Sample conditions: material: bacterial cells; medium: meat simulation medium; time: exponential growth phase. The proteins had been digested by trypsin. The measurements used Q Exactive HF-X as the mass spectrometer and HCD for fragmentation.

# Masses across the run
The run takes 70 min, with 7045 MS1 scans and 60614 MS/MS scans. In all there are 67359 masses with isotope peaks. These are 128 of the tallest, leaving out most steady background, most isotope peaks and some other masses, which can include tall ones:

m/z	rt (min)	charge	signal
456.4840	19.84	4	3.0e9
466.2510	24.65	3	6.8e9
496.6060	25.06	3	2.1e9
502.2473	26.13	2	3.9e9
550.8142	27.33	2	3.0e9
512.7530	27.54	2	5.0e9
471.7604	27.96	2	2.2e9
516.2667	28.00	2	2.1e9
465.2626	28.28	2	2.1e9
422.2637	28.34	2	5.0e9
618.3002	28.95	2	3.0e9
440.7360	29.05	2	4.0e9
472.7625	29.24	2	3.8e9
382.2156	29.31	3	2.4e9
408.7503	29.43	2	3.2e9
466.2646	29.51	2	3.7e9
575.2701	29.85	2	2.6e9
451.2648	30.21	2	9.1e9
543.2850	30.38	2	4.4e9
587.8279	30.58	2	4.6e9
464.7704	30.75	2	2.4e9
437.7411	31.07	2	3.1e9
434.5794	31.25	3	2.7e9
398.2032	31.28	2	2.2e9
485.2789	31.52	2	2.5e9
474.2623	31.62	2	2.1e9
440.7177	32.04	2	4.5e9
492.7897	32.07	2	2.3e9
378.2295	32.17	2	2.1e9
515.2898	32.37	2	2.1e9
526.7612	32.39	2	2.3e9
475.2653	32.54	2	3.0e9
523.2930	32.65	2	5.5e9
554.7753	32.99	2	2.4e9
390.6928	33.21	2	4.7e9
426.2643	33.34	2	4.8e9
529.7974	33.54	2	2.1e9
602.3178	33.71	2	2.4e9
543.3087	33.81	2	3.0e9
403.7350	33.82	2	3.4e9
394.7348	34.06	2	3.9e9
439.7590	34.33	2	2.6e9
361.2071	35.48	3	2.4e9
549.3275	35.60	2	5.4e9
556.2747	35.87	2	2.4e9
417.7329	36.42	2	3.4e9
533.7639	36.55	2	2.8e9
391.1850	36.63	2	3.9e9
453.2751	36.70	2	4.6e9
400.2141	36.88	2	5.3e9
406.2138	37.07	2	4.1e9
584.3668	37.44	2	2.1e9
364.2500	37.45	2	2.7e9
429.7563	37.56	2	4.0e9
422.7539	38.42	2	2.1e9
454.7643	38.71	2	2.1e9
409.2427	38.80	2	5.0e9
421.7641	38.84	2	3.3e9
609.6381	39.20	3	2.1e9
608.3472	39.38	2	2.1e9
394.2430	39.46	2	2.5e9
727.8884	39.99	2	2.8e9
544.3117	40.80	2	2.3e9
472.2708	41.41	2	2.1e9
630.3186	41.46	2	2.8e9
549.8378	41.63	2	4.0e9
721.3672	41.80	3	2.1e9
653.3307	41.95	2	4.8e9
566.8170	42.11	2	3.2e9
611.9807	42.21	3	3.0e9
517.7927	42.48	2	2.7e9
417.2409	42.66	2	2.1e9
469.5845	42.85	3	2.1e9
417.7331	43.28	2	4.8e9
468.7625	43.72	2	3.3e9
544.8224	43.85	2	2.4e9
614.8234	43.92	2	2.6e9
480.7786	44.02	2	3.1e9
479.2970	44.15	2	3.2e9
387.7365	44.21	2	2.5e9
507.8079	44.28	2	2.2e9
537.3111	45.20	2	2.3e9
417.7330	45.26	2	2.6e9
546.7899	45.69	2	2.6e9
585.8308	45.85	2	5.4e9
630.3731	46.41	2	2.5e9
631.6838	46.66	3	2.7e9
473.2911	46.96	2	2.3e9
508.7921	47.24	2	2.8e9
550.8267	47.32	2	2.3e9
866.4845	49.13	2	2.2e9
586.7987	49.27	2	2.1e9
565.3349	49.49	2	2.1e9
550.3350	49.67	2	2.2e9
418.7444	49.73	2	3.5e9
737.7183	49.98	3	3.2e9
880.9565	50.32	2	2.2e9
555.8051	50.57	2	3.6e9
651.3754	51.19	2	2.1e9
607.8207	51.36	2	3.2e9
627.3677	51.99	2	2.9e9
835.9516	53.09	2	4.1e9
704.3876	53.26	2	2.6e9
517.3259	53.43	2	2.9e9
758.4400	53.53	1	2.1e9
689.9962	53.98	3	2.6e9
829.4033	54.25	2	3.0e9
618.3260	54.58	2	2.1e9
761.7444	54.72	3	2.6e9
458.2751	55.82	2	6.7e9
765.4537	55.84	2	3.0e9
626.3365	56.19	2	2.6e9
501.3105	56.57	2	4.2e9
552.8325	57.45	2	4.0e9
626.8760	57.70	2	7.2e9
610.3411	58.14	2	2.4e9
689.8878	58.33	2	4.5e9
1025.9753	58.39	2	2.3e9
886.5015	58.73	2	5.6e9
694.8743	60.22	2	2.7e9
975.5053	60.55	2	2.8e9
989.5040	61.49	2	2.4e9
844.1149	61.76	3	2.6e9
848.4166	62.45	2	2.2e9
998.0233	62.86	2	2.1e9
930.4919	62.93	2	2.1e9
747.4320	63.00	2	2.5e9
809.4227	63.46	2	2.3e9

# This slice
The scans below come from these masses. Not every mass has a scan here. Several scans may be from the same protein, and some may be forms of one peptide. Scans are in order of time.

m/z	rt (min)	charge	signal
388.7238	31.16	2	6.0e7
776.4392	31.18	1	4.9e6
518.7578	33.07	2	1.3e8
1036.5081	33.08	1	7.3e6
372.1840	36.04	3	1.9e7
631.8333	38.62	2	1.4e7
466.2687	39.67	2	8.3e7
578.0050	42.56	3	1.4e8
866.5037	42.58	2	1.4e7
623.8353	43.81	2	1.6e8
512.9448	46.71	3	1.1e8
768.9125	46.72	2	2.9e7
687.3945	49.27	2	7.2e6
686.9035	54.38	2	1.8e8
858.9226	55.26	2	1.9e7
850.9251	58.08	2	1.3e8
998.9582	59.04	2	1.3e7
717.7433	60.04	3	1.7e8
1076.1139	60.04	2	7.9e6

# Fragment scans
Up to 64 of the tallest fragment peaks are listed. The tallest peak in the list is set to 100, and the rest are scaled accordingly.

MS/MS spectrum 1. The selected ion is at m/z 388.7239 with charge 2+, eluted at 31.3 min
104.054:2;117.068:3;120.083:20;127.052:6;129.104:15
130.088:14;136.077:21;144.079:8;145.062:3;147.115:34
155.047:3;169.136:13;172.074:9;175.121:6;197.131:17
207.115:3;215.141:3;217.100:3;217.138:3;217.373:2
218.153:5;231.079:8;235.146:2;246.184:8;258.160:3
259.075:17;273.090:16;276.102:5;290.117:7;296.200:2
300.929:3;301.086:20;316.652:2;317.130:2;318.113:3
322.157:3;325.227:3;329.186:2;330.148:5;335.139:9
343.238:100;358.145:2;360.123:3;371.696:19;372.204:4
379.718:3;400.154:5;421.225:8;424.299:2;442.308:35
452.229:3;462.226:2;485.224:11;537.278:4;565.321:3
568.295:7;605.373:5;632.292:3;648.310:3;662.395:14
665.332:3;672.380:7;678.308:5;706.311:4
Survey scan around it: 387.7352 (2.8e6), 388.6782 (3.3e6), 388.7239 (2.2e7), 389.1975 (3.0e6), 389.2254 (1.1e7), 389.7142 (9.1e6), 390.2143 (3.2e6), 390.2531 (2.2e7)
Peptide call: NGYVPVK
Posterior probability: 0.99
Alternatives: none close
Assignments: y1-H2O (129.10); y1-NH3 (130.09); imm(Y) (136.08); a2 (144.08); y1 (147.12); b2-NH3 (155.05); int. VP-CO (169.14); b2 (172.07); int. VP (197.13); y2 (246.18); int. VPV (296.20); b3-H2O (317.13); b3-NH3 (318.11); y3-H2O (325.23); b3 (335.14); y3 (343.24); prec-H2O²⁺ (379.72); y4-H2O (424.30); y4 (442.31); y5 (605.37); y6 (662.40)

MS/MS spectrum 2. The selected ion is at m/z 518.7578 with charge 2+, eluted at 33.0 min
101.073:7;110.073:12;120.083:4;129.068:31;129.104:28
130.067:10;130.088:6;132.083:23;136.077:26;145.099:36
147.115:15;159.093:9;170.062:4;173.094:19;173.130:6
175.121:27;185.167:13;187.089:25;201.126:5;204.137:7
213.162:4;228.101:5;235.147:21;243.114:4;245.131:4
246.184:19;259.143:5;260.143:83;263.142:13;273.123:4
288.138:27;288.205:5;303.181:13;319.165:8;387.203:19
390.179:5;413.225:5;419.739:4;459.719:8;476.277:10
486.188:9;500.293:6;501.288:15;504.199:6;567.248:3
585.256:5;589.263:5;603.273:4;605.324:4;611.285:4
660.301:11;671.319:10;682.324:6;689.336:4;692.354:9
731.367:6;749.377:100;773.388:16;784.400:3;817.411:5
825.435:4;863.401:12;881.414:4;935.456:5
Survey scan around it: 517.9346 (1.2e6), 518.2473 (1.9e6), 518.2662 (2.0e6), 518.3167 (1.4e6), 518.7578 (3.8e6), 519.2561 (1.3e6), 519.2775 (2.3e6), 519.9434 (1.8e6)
Peptide call: TWGSETEVK
Posterior probability: 0.99
Alternatives: none close
Assignments: y1-H2O (129.10); y1-NH3 (130.09); y1 (147.12); imm(W) (159.09); y2 (246.18); a2 (260.14); b2 (288.14); y8-NH3²⁺ (459.72); y4 (476.28); y5 (605.32); y6 (692.35); y7-H2O (731.37); y7 (749.38); y8 (935.46)

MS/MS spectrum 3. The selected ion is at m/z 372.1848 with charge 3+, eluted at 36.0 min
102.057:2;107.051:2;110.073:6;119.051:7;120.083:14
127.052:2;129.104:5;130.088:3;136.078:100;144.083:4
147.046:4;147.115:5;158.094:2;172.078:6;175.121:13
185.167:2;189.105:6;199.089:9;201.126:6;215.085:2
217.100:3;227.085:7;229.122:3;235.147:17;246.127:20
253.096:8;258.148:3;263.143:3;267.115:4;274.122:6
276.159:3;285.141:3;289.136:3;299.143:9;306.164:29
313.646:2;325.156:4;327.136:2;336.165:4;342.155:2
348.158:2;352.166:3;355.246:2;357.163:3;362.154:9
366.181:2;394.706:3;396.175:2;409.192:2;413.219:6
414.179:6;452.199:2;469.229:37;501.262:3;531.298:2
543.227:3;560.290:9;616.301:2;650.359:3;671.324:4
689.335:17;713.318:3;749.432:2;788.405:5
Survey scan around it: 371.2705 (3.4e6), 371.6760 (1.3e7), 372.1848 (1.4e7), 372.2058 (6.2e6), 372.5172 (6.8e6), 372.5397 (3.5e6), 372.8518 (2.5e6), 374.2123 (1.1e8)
Peptide call: YYVEFHEK
Posterior probability: 0.99
Alternatives: none close
Assignments: imm(E) (102.06); imm(H) (110.07); imm(F) (120.08); y1-H2O (129.10); y1-NH3 (130.09); imm(Y) (136.08); y1 (147.12); int. VE-CO (201.13); int. VE (229.12); int. YV-CO (235.15); y2-H2O (258.15); int. YV (263.14); int. HE (267.12); y2 (276.16); int. FH (285.14); a2 (299.14); b2 (327.14); y5-H2O²⁺ (336.17); prec-H2O³⁺ (366.18); y6²⁺ (394.71); y3 (413.22); int. EFHE (543.23); y4 (560.29); y5-H2O (671.32); y5 (689.34); y6 (788.41)

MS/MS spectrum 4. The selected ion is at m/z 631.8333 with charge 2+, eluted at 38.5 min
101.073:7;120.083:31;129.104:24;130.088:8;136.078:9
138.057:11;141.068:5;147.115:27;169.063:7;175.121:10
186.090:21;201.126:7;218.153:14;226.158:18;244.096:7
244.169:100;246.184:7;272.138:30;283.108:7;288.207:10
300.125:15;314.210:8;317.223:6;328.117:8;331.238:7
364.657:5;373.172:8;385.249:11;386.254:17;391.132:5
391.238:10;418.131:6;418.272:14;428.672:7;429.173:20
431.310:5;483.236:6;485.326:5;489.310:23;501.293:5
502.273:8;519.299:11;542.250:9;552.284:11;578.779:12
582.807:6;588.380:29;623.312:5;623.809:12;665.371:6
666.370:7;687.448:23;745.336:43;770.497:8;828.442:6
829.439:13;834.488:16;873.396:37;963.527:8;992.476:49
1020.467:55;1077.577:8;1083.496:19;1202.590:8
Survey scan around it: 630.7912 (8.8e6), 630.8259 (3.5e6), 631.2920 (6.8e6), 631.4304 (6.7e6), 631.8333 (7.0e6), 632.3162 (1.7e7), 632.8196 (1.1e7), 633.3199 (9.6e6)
Peptide call: ANNEM(ox)VVASLAK
Posterior probability: 0.99
Alternatives: none close
Assignments: y1-H2O (129.10); y1-NH3 (130.09); y1 (147.12); b2-NH3 (169.06); b2 (186.09); y2-NH3 (201.13); y2 (218.15); a3 (272.14); b3-NH3 (283.11); y3-NH3 (314.21); y3 (331.24); int. NEM(ox) (391.13); y4 (418.27); b4 (429.17); y5 (489.31); y6 (588.38); prec-NH3²⁺ (623.31); y7 (687.45); y8 (834.49); y9 (963.53); y10 (1077.58)

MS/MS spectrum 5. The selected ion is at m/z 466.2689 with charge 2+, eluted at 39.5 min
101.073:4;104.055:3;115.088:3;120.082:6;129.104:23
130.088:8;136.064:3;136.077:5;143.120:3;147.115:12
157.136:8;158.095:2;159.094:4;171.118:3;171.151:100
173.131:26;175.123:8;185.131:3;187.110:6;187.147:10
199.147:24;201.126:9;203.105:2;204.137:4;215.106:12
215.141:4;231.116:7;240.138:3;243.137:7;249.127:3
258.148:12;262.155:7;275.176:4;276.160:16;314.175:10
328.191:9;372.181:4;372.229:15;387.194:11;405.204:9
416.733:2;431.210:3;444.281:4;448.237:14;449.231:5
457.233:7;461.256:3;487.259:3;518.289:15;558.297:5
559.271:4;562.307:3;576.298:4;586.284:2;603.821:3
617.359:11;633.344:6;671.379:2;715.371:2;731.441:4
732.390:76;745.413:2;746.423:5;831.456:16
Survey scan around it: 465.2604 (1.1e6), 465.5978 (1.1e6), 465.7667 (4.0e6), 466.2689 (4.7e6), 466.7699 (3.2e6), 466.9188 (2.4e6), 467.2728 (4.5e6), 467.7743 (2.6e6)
Peptide call: VVDVLEEK with an M+1 precursor
Posterior probability: 0.99
Alternatives: none close
Assignments: y1-H2O (129.10); y1-NH3 (130.09); y1 (147.12); a2 (171.15); int. VD-CO (187.11); b2 (199.15); int. VD (215.11); int. LE-CO (215.14); int. LE (243.14); y2-H2O (258.15); y2 (276.16); b3 (314.18); int. DVL (328.19); int. LEE (372.18); y3-H2O (387.19); y3 (405.20); int. DVLE (457.23); y4 (518.29); y5 (617.36); y6 (732.39); y7 (831.46)

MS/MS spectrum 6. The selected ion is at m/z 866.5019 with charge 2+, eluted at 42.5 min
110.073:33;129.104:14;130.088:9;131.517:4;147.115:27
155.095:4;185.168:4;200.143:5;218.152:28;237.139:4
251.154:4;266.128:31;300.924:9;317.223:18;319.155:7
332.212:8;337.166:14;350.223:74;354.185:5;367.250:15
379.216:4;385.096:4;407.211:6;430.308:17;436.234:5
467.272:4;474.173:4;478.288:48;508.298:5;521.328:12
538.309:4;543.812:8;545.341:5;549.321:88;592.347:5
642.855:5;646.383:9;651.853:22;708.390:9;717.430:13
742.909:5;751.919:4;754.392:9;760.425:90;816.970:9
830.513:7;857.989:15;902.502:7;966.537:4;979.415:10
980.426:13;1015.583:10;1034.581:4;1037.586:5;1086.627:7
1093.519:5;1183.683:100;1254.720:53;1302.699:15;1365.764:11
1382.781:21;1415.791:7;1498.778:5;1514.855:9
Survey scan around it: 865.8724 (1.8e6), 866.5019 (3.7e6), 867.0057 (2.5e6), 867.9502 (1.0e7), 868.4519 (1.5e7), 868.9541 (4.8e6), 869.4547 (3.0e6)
Peptide call: VLHQAPQQIATDIVAK
Posterior probability: 0.99
Alternatives: none close
Assignments: imm(H) (110.07); y1-H2O (129.10); y1-NH3 (130.09); y1 (147.12); a2 (185.17); y2-H2O (200.14); y2 (218.15); int. LH (251.15); int. HQ (266.13); y3 (317.22); b3-H2O (332.21); int. HQA (337.17); b3 (350.22); int. PQQ (354.19); int. LHQ (379.22); y4 (430.31); b4 (478.29); b9²⁺ (508.30); a5 (521.33); int. PQQIA (538.31); b10²⁺ (543.81); y5 (545.34); b5 (549.32); y11²⁺ (592.35); y6 (646.38); b12²⁺ (651.85); b13²⁺ (708.39); y7 (717.43); y14-NH3²⁺ (751.92); y14²⁺ (760.43); y15²⁺ (816.97); y8 (830.51); prec-NH3²⁺ (857.99); b8 (902.50); b9 (1015.58); b10 (1086.63); y11 (1183.68); y12 (1254.72); b12 (1302.70); y13-NH3 (1365.76); y13 (1382.78); b13 (1415.79); b14 (1514.86)

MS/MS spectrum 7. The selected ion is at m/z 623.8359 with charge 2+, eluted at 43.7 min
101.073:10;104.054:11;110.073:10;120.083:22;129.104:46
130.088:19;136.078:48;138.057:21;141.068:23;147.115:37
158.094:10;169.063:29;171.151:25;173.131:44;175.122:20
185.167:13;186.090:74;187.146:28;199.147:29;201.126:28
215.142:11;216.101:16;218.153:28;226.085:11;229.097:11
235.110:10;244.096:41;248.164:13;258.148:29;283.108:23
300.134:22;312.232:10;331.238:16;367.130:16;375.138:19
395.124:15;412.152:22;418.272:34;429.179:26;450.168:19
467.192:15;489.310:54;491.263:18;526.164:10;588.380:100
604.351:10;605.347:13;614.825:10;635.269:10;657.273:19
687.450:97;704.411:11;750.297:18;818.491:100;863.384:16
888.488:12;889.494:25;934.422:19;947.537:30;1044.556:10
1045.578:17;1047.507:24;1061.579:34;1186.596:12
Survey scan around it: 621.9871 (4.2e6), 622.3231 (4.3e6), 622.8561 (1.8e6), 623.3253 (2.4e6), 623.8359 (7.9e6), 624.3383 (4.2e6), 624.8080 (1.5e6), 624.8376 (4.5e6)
Compared with scan 4, this peptide measures about 15.99 Da lighter. Shared peaks include that scan's b4, y1, y2, y3, y4, y5, y6 and y7. Moved by the same mass: scan 4's y8 to 818.49, y9 to 947.54, y10 to 1061.58.
Peptide call: ANNEMVVASLAK
Posterior probability: 0.99
Alternatives: none close
Assignments: imm(M) (104.05); y1-H2O (129.10); y1-NH3 (130.09); y1 (147.12); a2 (158.09); b2-NH3 (169.06); int. VV-CO (171.15); b2 (186.09); int. VV (199.15); y2-NH3 (201.13); int. NE-CO (216.10); y2 (218.15); int. NE-H2O (226.09); int. NN (229.10); int. NE (244.10); int. VAS (258.15); b3-NH3 (283.11); b3 (300.13); y3 (331.24); int. NEM (375.14); b4-NH3 (412.15); y4 (418.27); b4 (429.18); y5 (489.31); y6 (588.38); prec-H2O²⁺ (614.83); y7 (687.45); y8 (818.49); y9 (947.54); y10-NH3 (1044.56); y10 (1061.58)

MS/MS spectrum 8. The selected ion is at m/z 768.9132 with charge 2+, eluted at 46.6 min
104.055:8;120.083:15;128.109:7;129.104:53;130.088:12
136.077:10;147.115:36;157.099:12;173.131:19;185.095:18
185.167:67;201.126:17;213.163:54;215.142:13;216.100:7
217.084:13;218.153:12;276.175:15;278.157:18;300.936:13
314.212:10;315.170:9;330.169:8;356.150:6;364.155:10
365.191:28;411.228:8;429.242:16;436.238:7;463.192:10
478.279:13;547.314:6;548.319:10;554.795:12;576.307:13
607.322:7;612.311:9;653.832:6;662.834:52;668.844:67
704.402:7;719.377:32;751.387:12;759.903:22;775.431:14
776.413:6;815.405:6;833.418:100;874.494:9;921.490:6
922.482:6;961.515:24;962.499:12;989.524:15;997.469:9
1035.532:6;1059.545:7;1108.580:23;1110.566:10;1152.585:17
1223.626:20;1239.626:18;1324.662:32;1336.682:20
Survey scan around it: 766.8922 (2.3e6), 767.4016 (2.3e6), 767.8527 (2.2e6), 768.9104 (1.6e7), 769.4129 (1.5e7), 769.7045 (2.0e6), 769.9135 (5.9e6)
Peptide call: VLTDFKPEEISMK
Posterior probability: 0.99
Alternatives: none close
Assignments: imm(M) (104.06); imm(F) (120.08); y1-H2O (129.10); y1-NH3 (130.09); y1 (147.12); int. IS-CO (173.13); a2 (185.17); int. IS (201.13); b2 (213.16); int. LT (215.14); int. TD (217.08); int. FK (276.18); y2 (278.16); b3 (314.21); int. LTD (330.17); int. PEE (356.15); int. TDF (364.16); y3 (365.19); b4-H2O (411.23); b4 (429.24); y4 (478.28); a5 (548.32); y9²⁺ (554.80); b5 (576.31); y5 (607.32); y10²⁺ (612.31); y11-H2O²⁺ (653.83); y11²⁺ (662.83); b6 (704.40); y12²⁺ (719.38); prec-H2O²⁺ (759.90); y7-H2O (815.41); y7 (833.42); y8 (961.52); b9 (1059.55); y9 (1108.58); y10 (1223.63); y11 (1324.66)

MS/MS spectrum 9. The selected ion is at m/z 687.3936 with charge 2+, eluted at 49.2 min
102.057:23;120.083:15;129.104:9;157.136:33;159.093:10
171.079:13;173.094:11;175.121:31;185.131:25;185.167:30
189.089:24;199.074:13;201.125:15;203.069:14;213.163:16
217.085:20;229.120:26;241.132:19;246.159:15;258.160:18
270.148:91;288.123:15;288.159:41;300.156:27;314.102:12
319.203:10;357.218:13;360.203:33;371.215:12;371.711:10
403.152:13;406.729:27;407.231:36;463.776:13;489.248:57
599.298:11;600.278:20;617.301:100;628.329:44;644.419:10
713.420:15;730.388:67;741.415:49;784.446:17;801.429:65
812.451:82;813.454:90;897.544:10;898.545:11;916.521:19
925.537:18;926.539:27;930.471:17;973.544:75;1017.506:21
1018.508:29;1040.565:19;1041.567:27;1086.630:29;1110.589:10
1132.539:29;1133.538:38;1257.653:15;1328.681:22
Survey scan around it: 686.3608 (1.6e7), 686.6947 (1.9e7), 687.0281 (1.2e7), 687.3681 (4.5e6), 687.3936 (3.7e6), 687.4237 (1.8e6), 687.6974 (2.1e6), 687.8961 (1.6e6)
Peptide call: STVIGN(deam)ALANITAK
Posterior probability: 0.45
Alternatives: STVIGNALAN(deam)ITAK (0.35)
These differ only in where the modification sits.
Assignments for the leading candidate: y1-H2O (129.10); b2-H2O (171.08); b2 (189.09); y2-NH3 (201.13); b3-H2O (270.15); b3 (288.16); y3 (319.20); y7-NH3²⁺ (357.22); y9 (916.52); y10 (973.54); y11 (1086.63)

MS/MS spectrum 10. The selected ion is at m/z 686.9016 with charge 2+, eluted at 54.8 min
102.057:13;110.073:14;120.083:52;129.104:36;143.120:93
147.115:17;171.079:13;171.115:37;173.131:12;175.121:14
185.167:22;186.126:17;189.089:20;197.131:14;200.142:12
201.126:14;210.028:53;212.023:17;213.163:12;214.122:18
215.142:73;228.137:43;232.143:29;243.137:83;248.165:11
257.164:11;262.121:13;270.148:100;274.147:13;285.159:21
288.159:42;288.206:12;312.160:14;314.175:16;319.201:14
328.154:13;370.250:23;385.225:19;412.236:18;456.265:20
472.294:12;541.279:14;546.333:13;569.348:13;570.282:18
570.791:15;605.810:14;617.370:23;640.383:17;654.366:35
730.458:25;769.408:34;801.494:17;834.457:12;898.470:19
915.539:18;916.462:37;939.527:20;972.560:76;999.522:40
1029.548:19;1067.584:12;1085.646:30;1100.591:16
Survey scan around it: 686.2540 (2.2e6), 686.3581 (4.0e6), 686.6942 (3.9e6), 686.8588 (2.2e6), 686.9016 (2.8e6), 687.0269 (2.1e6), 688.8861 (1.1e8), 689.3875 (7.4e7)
Peptide call: STVIGNALANITAK
Posterior probability: 0.99
Alternatives: none close
Assignments: y1-H2O (129.10); y1 (147.12); b2-H2O (171.08); b2 (189.09); y2-H2O (200.14); y2-NH3 (201.13); b3-H2O (270.15); int. IGN (285.16); b3 (288.16); y3 (319.20); y5 (546.33); y6 (617.37); y7 (730.46); y8 (801.49); y9 (915.54); y10 (972.56); y11 (1085.65)

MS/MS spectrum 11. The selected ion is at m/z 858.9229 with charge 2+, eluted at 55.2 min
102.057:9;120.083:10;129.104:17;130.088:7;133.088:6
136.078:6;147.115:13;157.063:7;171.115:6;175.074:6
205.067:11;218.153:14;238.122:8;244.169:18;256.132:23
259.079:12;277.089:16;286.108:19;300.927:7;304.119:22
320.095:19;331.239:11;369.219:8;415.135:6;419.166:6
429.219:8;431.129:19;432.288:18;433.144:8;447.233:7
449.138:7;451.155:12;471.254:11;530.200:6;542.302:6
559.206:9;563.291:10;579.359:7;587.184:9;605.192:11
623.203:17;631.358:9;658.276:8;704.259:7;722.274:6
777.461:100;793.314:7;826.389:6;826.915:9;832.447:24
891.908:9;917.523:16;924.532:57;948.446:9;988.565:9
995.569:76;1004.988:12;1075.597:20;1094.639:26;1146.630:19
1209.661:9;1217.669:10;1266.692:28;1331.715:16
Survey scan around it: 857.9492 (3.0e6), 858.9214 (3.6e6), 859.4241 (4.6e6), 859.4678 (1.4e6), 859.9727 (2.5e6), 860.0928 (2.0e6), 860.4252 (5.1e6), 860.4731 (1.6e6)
Peptide call: SSEM(ox)GDVAFPTFTLAK
Posterior probability: 0.99
Alternatives: none close
Assignments: imm(E) (102.06); imm(F) (120.08); y1-H2O (129.10); y1-NH3 (130.09); y1 (147.12); b2-H2O (157.06); int. VA (171.12); b2 (175.07); int. M(ox)G (205.07); y2 (218.15); int. EM(ox)-H2O (259.08); int. EM(ox) (277.09); b3-H2O (286.11); b3 (304.12); int. M(ox)GD (320.10); y3 (331.24); int. M(ox)GDV (419.17); y4 (432.29); b4-H2O (433.14); int. PTFT (447.23); int. EM(ox)GD (449.14); b4 (451.16); b6-CH4SO (559.21); y5 (579.36); b6-H2O (605.19); b6 (623.20); int. PTFTLA (631.36); b7-CH4SO (658.28); b7-H2O (704.26); b7 (722.27); y7 (777.46); b8 (793.31); y8 (924.53); y9 (995.57); y10 (1094.64); y11 (1209.66); y12 (1266.69)

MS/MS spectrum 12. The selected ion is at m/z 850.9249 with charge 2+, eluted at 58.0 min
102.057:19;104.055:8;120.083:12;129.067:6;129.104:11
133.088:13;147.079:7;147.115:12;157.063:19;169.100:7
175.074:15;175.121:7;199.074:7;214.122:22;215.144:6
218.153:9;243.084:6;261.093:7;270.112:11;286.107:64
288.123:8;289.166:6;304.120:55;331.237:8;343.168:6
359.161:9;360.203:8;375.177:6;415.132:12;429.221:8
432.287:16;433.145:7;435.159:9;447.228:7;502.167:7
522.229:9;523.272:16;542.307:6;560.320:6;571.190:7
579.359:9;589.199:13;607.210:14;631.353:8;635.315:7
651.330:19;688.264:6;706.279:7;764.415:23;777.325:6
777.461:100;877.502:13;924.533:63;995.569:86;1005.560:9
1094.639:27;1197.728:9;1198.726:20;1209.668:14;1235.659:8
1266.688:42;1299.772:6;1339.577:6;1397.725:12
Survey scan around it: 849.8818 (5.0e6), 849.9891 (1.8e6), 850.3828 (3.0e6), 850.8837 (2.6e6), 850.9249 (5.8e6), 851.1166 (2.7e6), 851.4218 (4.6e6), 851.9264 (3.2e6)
Against scan 11, the neutral mass is about 16.00 Da lighter. The peaks in common include that scan's y4, y5, y7, y8, y9, y10, y11 and y12. Shifted by that mass: scan 11's b4 to 435.16, b6 to 607.21, b7 to 706.28, b8 to 777.33.
Peptide call: SSEMGDVAFPTFTLAK
Posterior probability: 0.99
Alternatives: none close
Assignments: imm(E) (102.06); imm(M) (104.06); imm(F) (120.08); y1-H2O (129.10); a2 (147.08); y1 (147.12); b2-H2O (157.06); b2 (175.07); y2 (218.15); int. EM-H2O (243.08); int. EM (261.09); b3-H2O (286.11); b3 (304.12); y3 (331.24); int. GDVA (343.17); y4 (432.29); int. EMGD (433.15); b4 (435.16); int. PTFT (447.23); y5 (579.36); b6-H2O (589.20); b6 (607.21); int. PTFTLA (631.35); b7-H2O (688.26); b7 (706.28); b8 (777.33); y7 (777.46); y8 (924.53); y9 (995.57); y10 (1094.64); y11 (1209.67); y12 (1266.69); y13 (1397.73)

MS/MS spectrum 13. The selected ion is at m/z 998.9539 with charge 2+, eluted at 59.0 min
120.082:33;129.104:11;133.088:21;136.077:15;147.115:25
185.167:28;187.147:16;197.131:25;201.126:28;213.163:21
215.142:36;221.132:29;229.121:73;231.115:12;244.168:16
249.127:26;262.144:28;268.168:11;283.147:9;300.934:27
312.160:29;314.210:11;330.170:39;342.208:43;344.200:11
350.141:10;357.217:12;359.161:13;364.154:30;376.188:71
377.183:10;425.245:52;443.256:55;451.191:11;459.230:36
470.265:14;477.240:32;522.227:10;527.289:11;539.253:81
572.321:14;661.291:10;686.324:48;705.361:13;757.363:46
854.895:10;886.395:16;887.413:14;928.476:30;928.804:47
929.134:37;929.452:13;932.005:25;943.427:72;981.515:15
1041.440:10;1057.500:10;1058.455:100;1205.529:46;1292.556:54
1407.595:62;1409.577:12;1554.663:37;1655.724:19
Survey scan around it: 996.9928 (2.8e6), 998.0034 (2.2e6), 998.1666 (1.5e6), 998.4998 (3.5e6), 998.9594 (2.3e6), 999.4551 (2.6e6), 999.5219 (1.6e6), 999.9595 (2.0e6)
Peptide call: LDITFDSFN(deam)GEAFYNDK
Posterior probability: 0.99
Alternatives: none close
Assignments: imm(F) (120.08); y1-H2O (129.10); imm(Y) (136.08); y1 (147.12); int. IT-CO (187.15); int. IT-H2O (197.13); a2 (201.13); int. IT (215.14); int. TF-CO (221.13); b2 (229.12); int. TF-H2O (231.12); int. TF (249.13); y2 (262.14); int. DIT-H2O (312.16); a3 (314.21); int. DIT (330.17); b3 (342.21); int. FDS (350.14); y3-NH3 (359.16); int. TFD (364.15); y3 (376.19); b4-H2O (425.25); b4 (443.26); int. TFDS (451.19); int. DITF (477.24); y4-NH3 (522.23); y4 (539.25); b5-H2O (572.32); y5 (686.32); b6 (705.36); y6 (757.36); y8 (943.43); y9-NH3 (1041.44); y9 (1058.46); y10 (1205.53); y11 (1292.56); y12 (1407.60); y13 (1554.66); y14 (1655.72)

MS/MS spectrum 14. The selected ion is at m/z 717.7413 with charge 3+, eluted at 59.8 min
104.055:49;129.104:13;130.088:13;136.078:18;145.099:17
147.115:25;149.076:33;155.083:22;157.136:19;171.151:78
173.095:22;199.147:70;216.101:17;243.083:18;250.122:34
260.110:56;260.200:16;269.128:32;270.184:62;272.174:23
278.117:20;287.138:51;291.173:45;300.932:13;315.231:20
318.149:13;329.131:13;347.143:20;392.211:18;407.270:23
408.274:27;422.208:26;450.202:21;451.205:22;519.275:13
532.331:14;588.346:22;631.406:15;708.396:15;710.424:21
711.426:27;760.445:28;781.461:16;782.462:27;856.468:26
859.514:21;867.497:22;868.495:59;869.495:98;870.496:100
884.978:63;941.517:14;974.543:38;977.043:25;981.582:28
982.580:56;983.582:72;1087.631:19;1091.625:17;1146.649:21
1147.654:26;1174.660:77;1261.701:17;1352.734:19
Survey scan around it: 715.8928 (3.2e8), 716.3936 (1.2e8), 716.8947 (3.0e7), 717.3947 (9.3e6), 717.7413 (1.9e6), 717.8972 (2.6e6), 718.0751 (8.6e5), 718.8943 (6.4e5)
Peptide call: VVAIGPYVNFFLDKPVTSGK
Posterior probability: 0.99
Alternatives: none close
Assignments: y1-H2O (129.10); y1-NH3 (130.09); imm(Y) (136.08); y1 (147.12); a2 (171.15); b2 (199.15); b3 (270.18); y3 (291.17); int. GPY (318.15); y6 (588.35); y15²⁺ (856.47); y16²⁺ (884.98); y17²⁺ (941.52); b18²⁺ (974.54); y18²⁺ (977.04); y10 (1091.63); y12 (1352.73)

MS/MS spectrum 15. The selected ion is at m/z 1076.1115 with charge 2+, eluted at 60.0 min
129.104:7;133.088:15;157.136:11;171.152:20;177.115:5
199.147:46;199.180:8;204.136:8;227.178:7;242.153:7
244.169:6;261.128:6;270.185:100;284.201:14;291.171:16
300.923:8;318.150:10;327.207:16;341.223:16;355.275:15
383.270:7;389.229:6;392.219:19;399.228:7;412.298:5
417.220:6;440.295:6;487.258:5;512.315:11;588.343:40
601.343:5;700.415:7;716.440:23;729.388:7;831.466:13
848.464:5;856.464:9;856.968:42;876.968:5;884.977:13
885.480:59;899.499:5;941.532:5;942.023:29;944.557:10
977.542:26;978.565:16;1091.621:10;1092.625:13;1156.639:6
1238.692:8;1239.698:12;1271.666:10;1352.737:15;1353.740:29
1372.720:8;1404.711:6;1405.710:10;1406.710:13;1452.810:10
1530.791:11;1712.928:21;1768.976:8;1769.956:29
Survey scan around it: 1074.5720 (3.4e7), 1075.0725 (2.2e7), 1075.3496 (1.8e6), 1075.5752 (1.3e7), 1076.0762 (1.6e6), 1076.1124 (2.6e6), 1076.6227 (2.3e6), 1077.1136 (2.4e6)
The same neutral mass as scan 14, in a different charge state and at about the same time. The peaks in common include that scan's b3, y3, y6, y10, y12, y15²⁺, y16²⁺ and y17²⁺.
Peptide call: VVAIGPYVNFFLDKPVTSGK
Posterior probability: 0.99
Alternatives: none close
Assignments: y1-H2O (129.10); a2 (171.15); b2 (199.15); y2 (204.14); int. AIG (242.15); b3 (270.19); int. VAI (284.20); y3 (291.17); int. GPY (318.15); int. VAIG (341.22); a4 (355.28); b4 (383.27); y4 (392.22); a5 (412.30); int. GPYV (417.22); b5 (440.30); y6 (588.34); b7 (700.42); y7 (716.44); y8 (831.47); y15²⁺ (856.46); y16²⁺ (884.98); y17²⁺ (941.53); y9 (944.56); y10 (1091.62); y10 M+1 (1092.63); y11 (1238.69); y12 (1352.74)

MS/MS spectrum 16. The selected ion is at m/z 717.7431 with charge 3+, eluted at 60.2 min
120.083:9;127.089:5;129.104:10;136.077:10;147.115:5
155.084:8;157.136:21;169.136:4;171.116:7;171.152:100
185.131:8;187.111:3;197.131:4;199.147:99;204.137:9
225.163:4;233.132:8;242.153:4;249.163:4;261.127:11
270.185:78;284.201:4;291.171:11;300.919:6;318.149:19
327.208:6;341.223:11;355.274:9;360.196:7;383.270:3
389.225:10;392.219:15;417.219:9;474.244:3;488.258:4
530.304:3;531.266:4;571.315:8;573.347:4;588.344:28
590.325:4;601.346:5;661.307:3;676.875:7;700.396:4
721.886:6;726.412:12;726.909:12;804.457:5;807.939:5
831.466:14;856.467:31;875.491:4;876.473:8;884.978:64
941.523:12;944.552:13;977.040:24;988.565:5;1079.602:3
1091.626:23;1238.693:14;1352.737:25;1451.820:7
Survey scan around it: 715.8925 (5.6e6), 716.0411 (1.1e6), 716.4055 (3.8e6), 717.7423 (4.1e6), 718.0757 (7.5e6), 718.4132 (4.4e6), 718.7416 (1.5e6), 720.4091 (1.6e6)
The same neutral mass as scan 15, at another charge and at about the same time. Recurring here: that scan's y8, y9, y10, y11, y12, y15²⁺, y16²⁺ and y17²⁺.
Peptide call: VVAIGPYVNFFLDKPVTSGK
Posterior probability: 0.99
Alternatives: none close
Assignments: imm(F) (120.08); int. GP-CO (127.09); y1-H2O (129.10); imm(Y) (136.08); y1 (147.12); int. GP (155.08); int. AI-CO (157.14); int. PV-CO (169.14); int. VA (171.12); a2 (171.15); int. AI (185.13); y2-NH3 (187.11); int. PV (197.13); b2 (199.15); y2 (204.14); int. PY-CO (233.13); int. AIG (242.15); int. PY (261.13); b3 (270.19); int. VAI (284.20); y3 (291.17); int. GPY (318.15); int. VAIG (341.22); a4 (355.27); int. PYV (360.20); b4 (383.27); y4 (392.22); int. GPYV (417.22); int. PYVN (474.24); y6-NH3 (571.32); y6 (588.34); y12²⁺ (676.88); y13²⁺ (726.41); y13²⁺ M+1 (726.91); y14²⁺ (807.94); y8 (831.47); y15²⁺ (856.47); y16-NH3²⁺ (876.47); y16²⁺ (884.98); y17²⁺ (941.52); y9 (944.55); y18²⁺ (977.04); y10 (1091.63); y11 (1238.69); y12 (1352.74); y13 (1451.82)

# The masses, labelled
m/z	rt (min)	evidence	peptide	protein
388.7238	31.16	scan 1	NGYVPVK	argS
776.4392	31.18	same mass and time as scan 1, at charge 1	NGYVPVK	argS
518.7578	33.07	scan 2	TWGSETEVK	argS
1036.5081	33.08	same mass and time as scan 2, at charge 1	TWGSETEVK	argS
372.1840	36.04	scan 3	YYVEFHEK	argS
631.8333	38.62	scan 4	ANNEM(ox)VVASLAK	argS
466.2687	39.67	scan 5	VVDVLEEK with an M+1 precursor	argS
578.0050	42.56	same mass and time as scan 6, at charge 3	VLHQAPQQIATDIVAK	argS
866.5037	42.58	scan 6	VLHQAPQQIATDIVAK	argS
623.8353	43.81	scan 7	ANNEMVVASLAK	argS
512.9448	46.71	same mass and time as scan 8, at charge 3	VLTDFKPEEISMK	argS
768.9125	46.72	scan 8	VLTDFKPEEISMK	argS
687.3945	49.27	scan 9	STVIGN(deam)ALANITAK (only a guess)	argS, if the peptide is right
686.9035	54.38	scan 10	STVIGNALANITAK	argS
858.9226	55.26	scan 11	SSEM(ox)GDVAFPTFTLAK	argS
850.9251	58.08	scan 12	SSEMGDVAFPTFTLAK	argS
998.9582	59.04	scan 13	LDITFDSFN(deam)GEAFYNDK	argS
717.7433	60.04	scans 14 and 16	VVAIGPYVNFFLDKPVTSGK	argS
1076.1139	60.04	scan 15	VVAIGPYVNFFLDKPVTSGK	argS

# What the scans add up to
- Scans 1, 2, 3, 4, 5, 6, 7, 8, 10, 11, 12, 13, 14, 15 and 16: 11 peptides of Arginine--tRNA ligase (argS, A0A9Q3T0F8). These scans cover residues 2-26, 32-63, 72-91, 134-154, 174-182, 192-199, 246-262 and 266-273 of its 563 residues. Scan 9 may belong here too.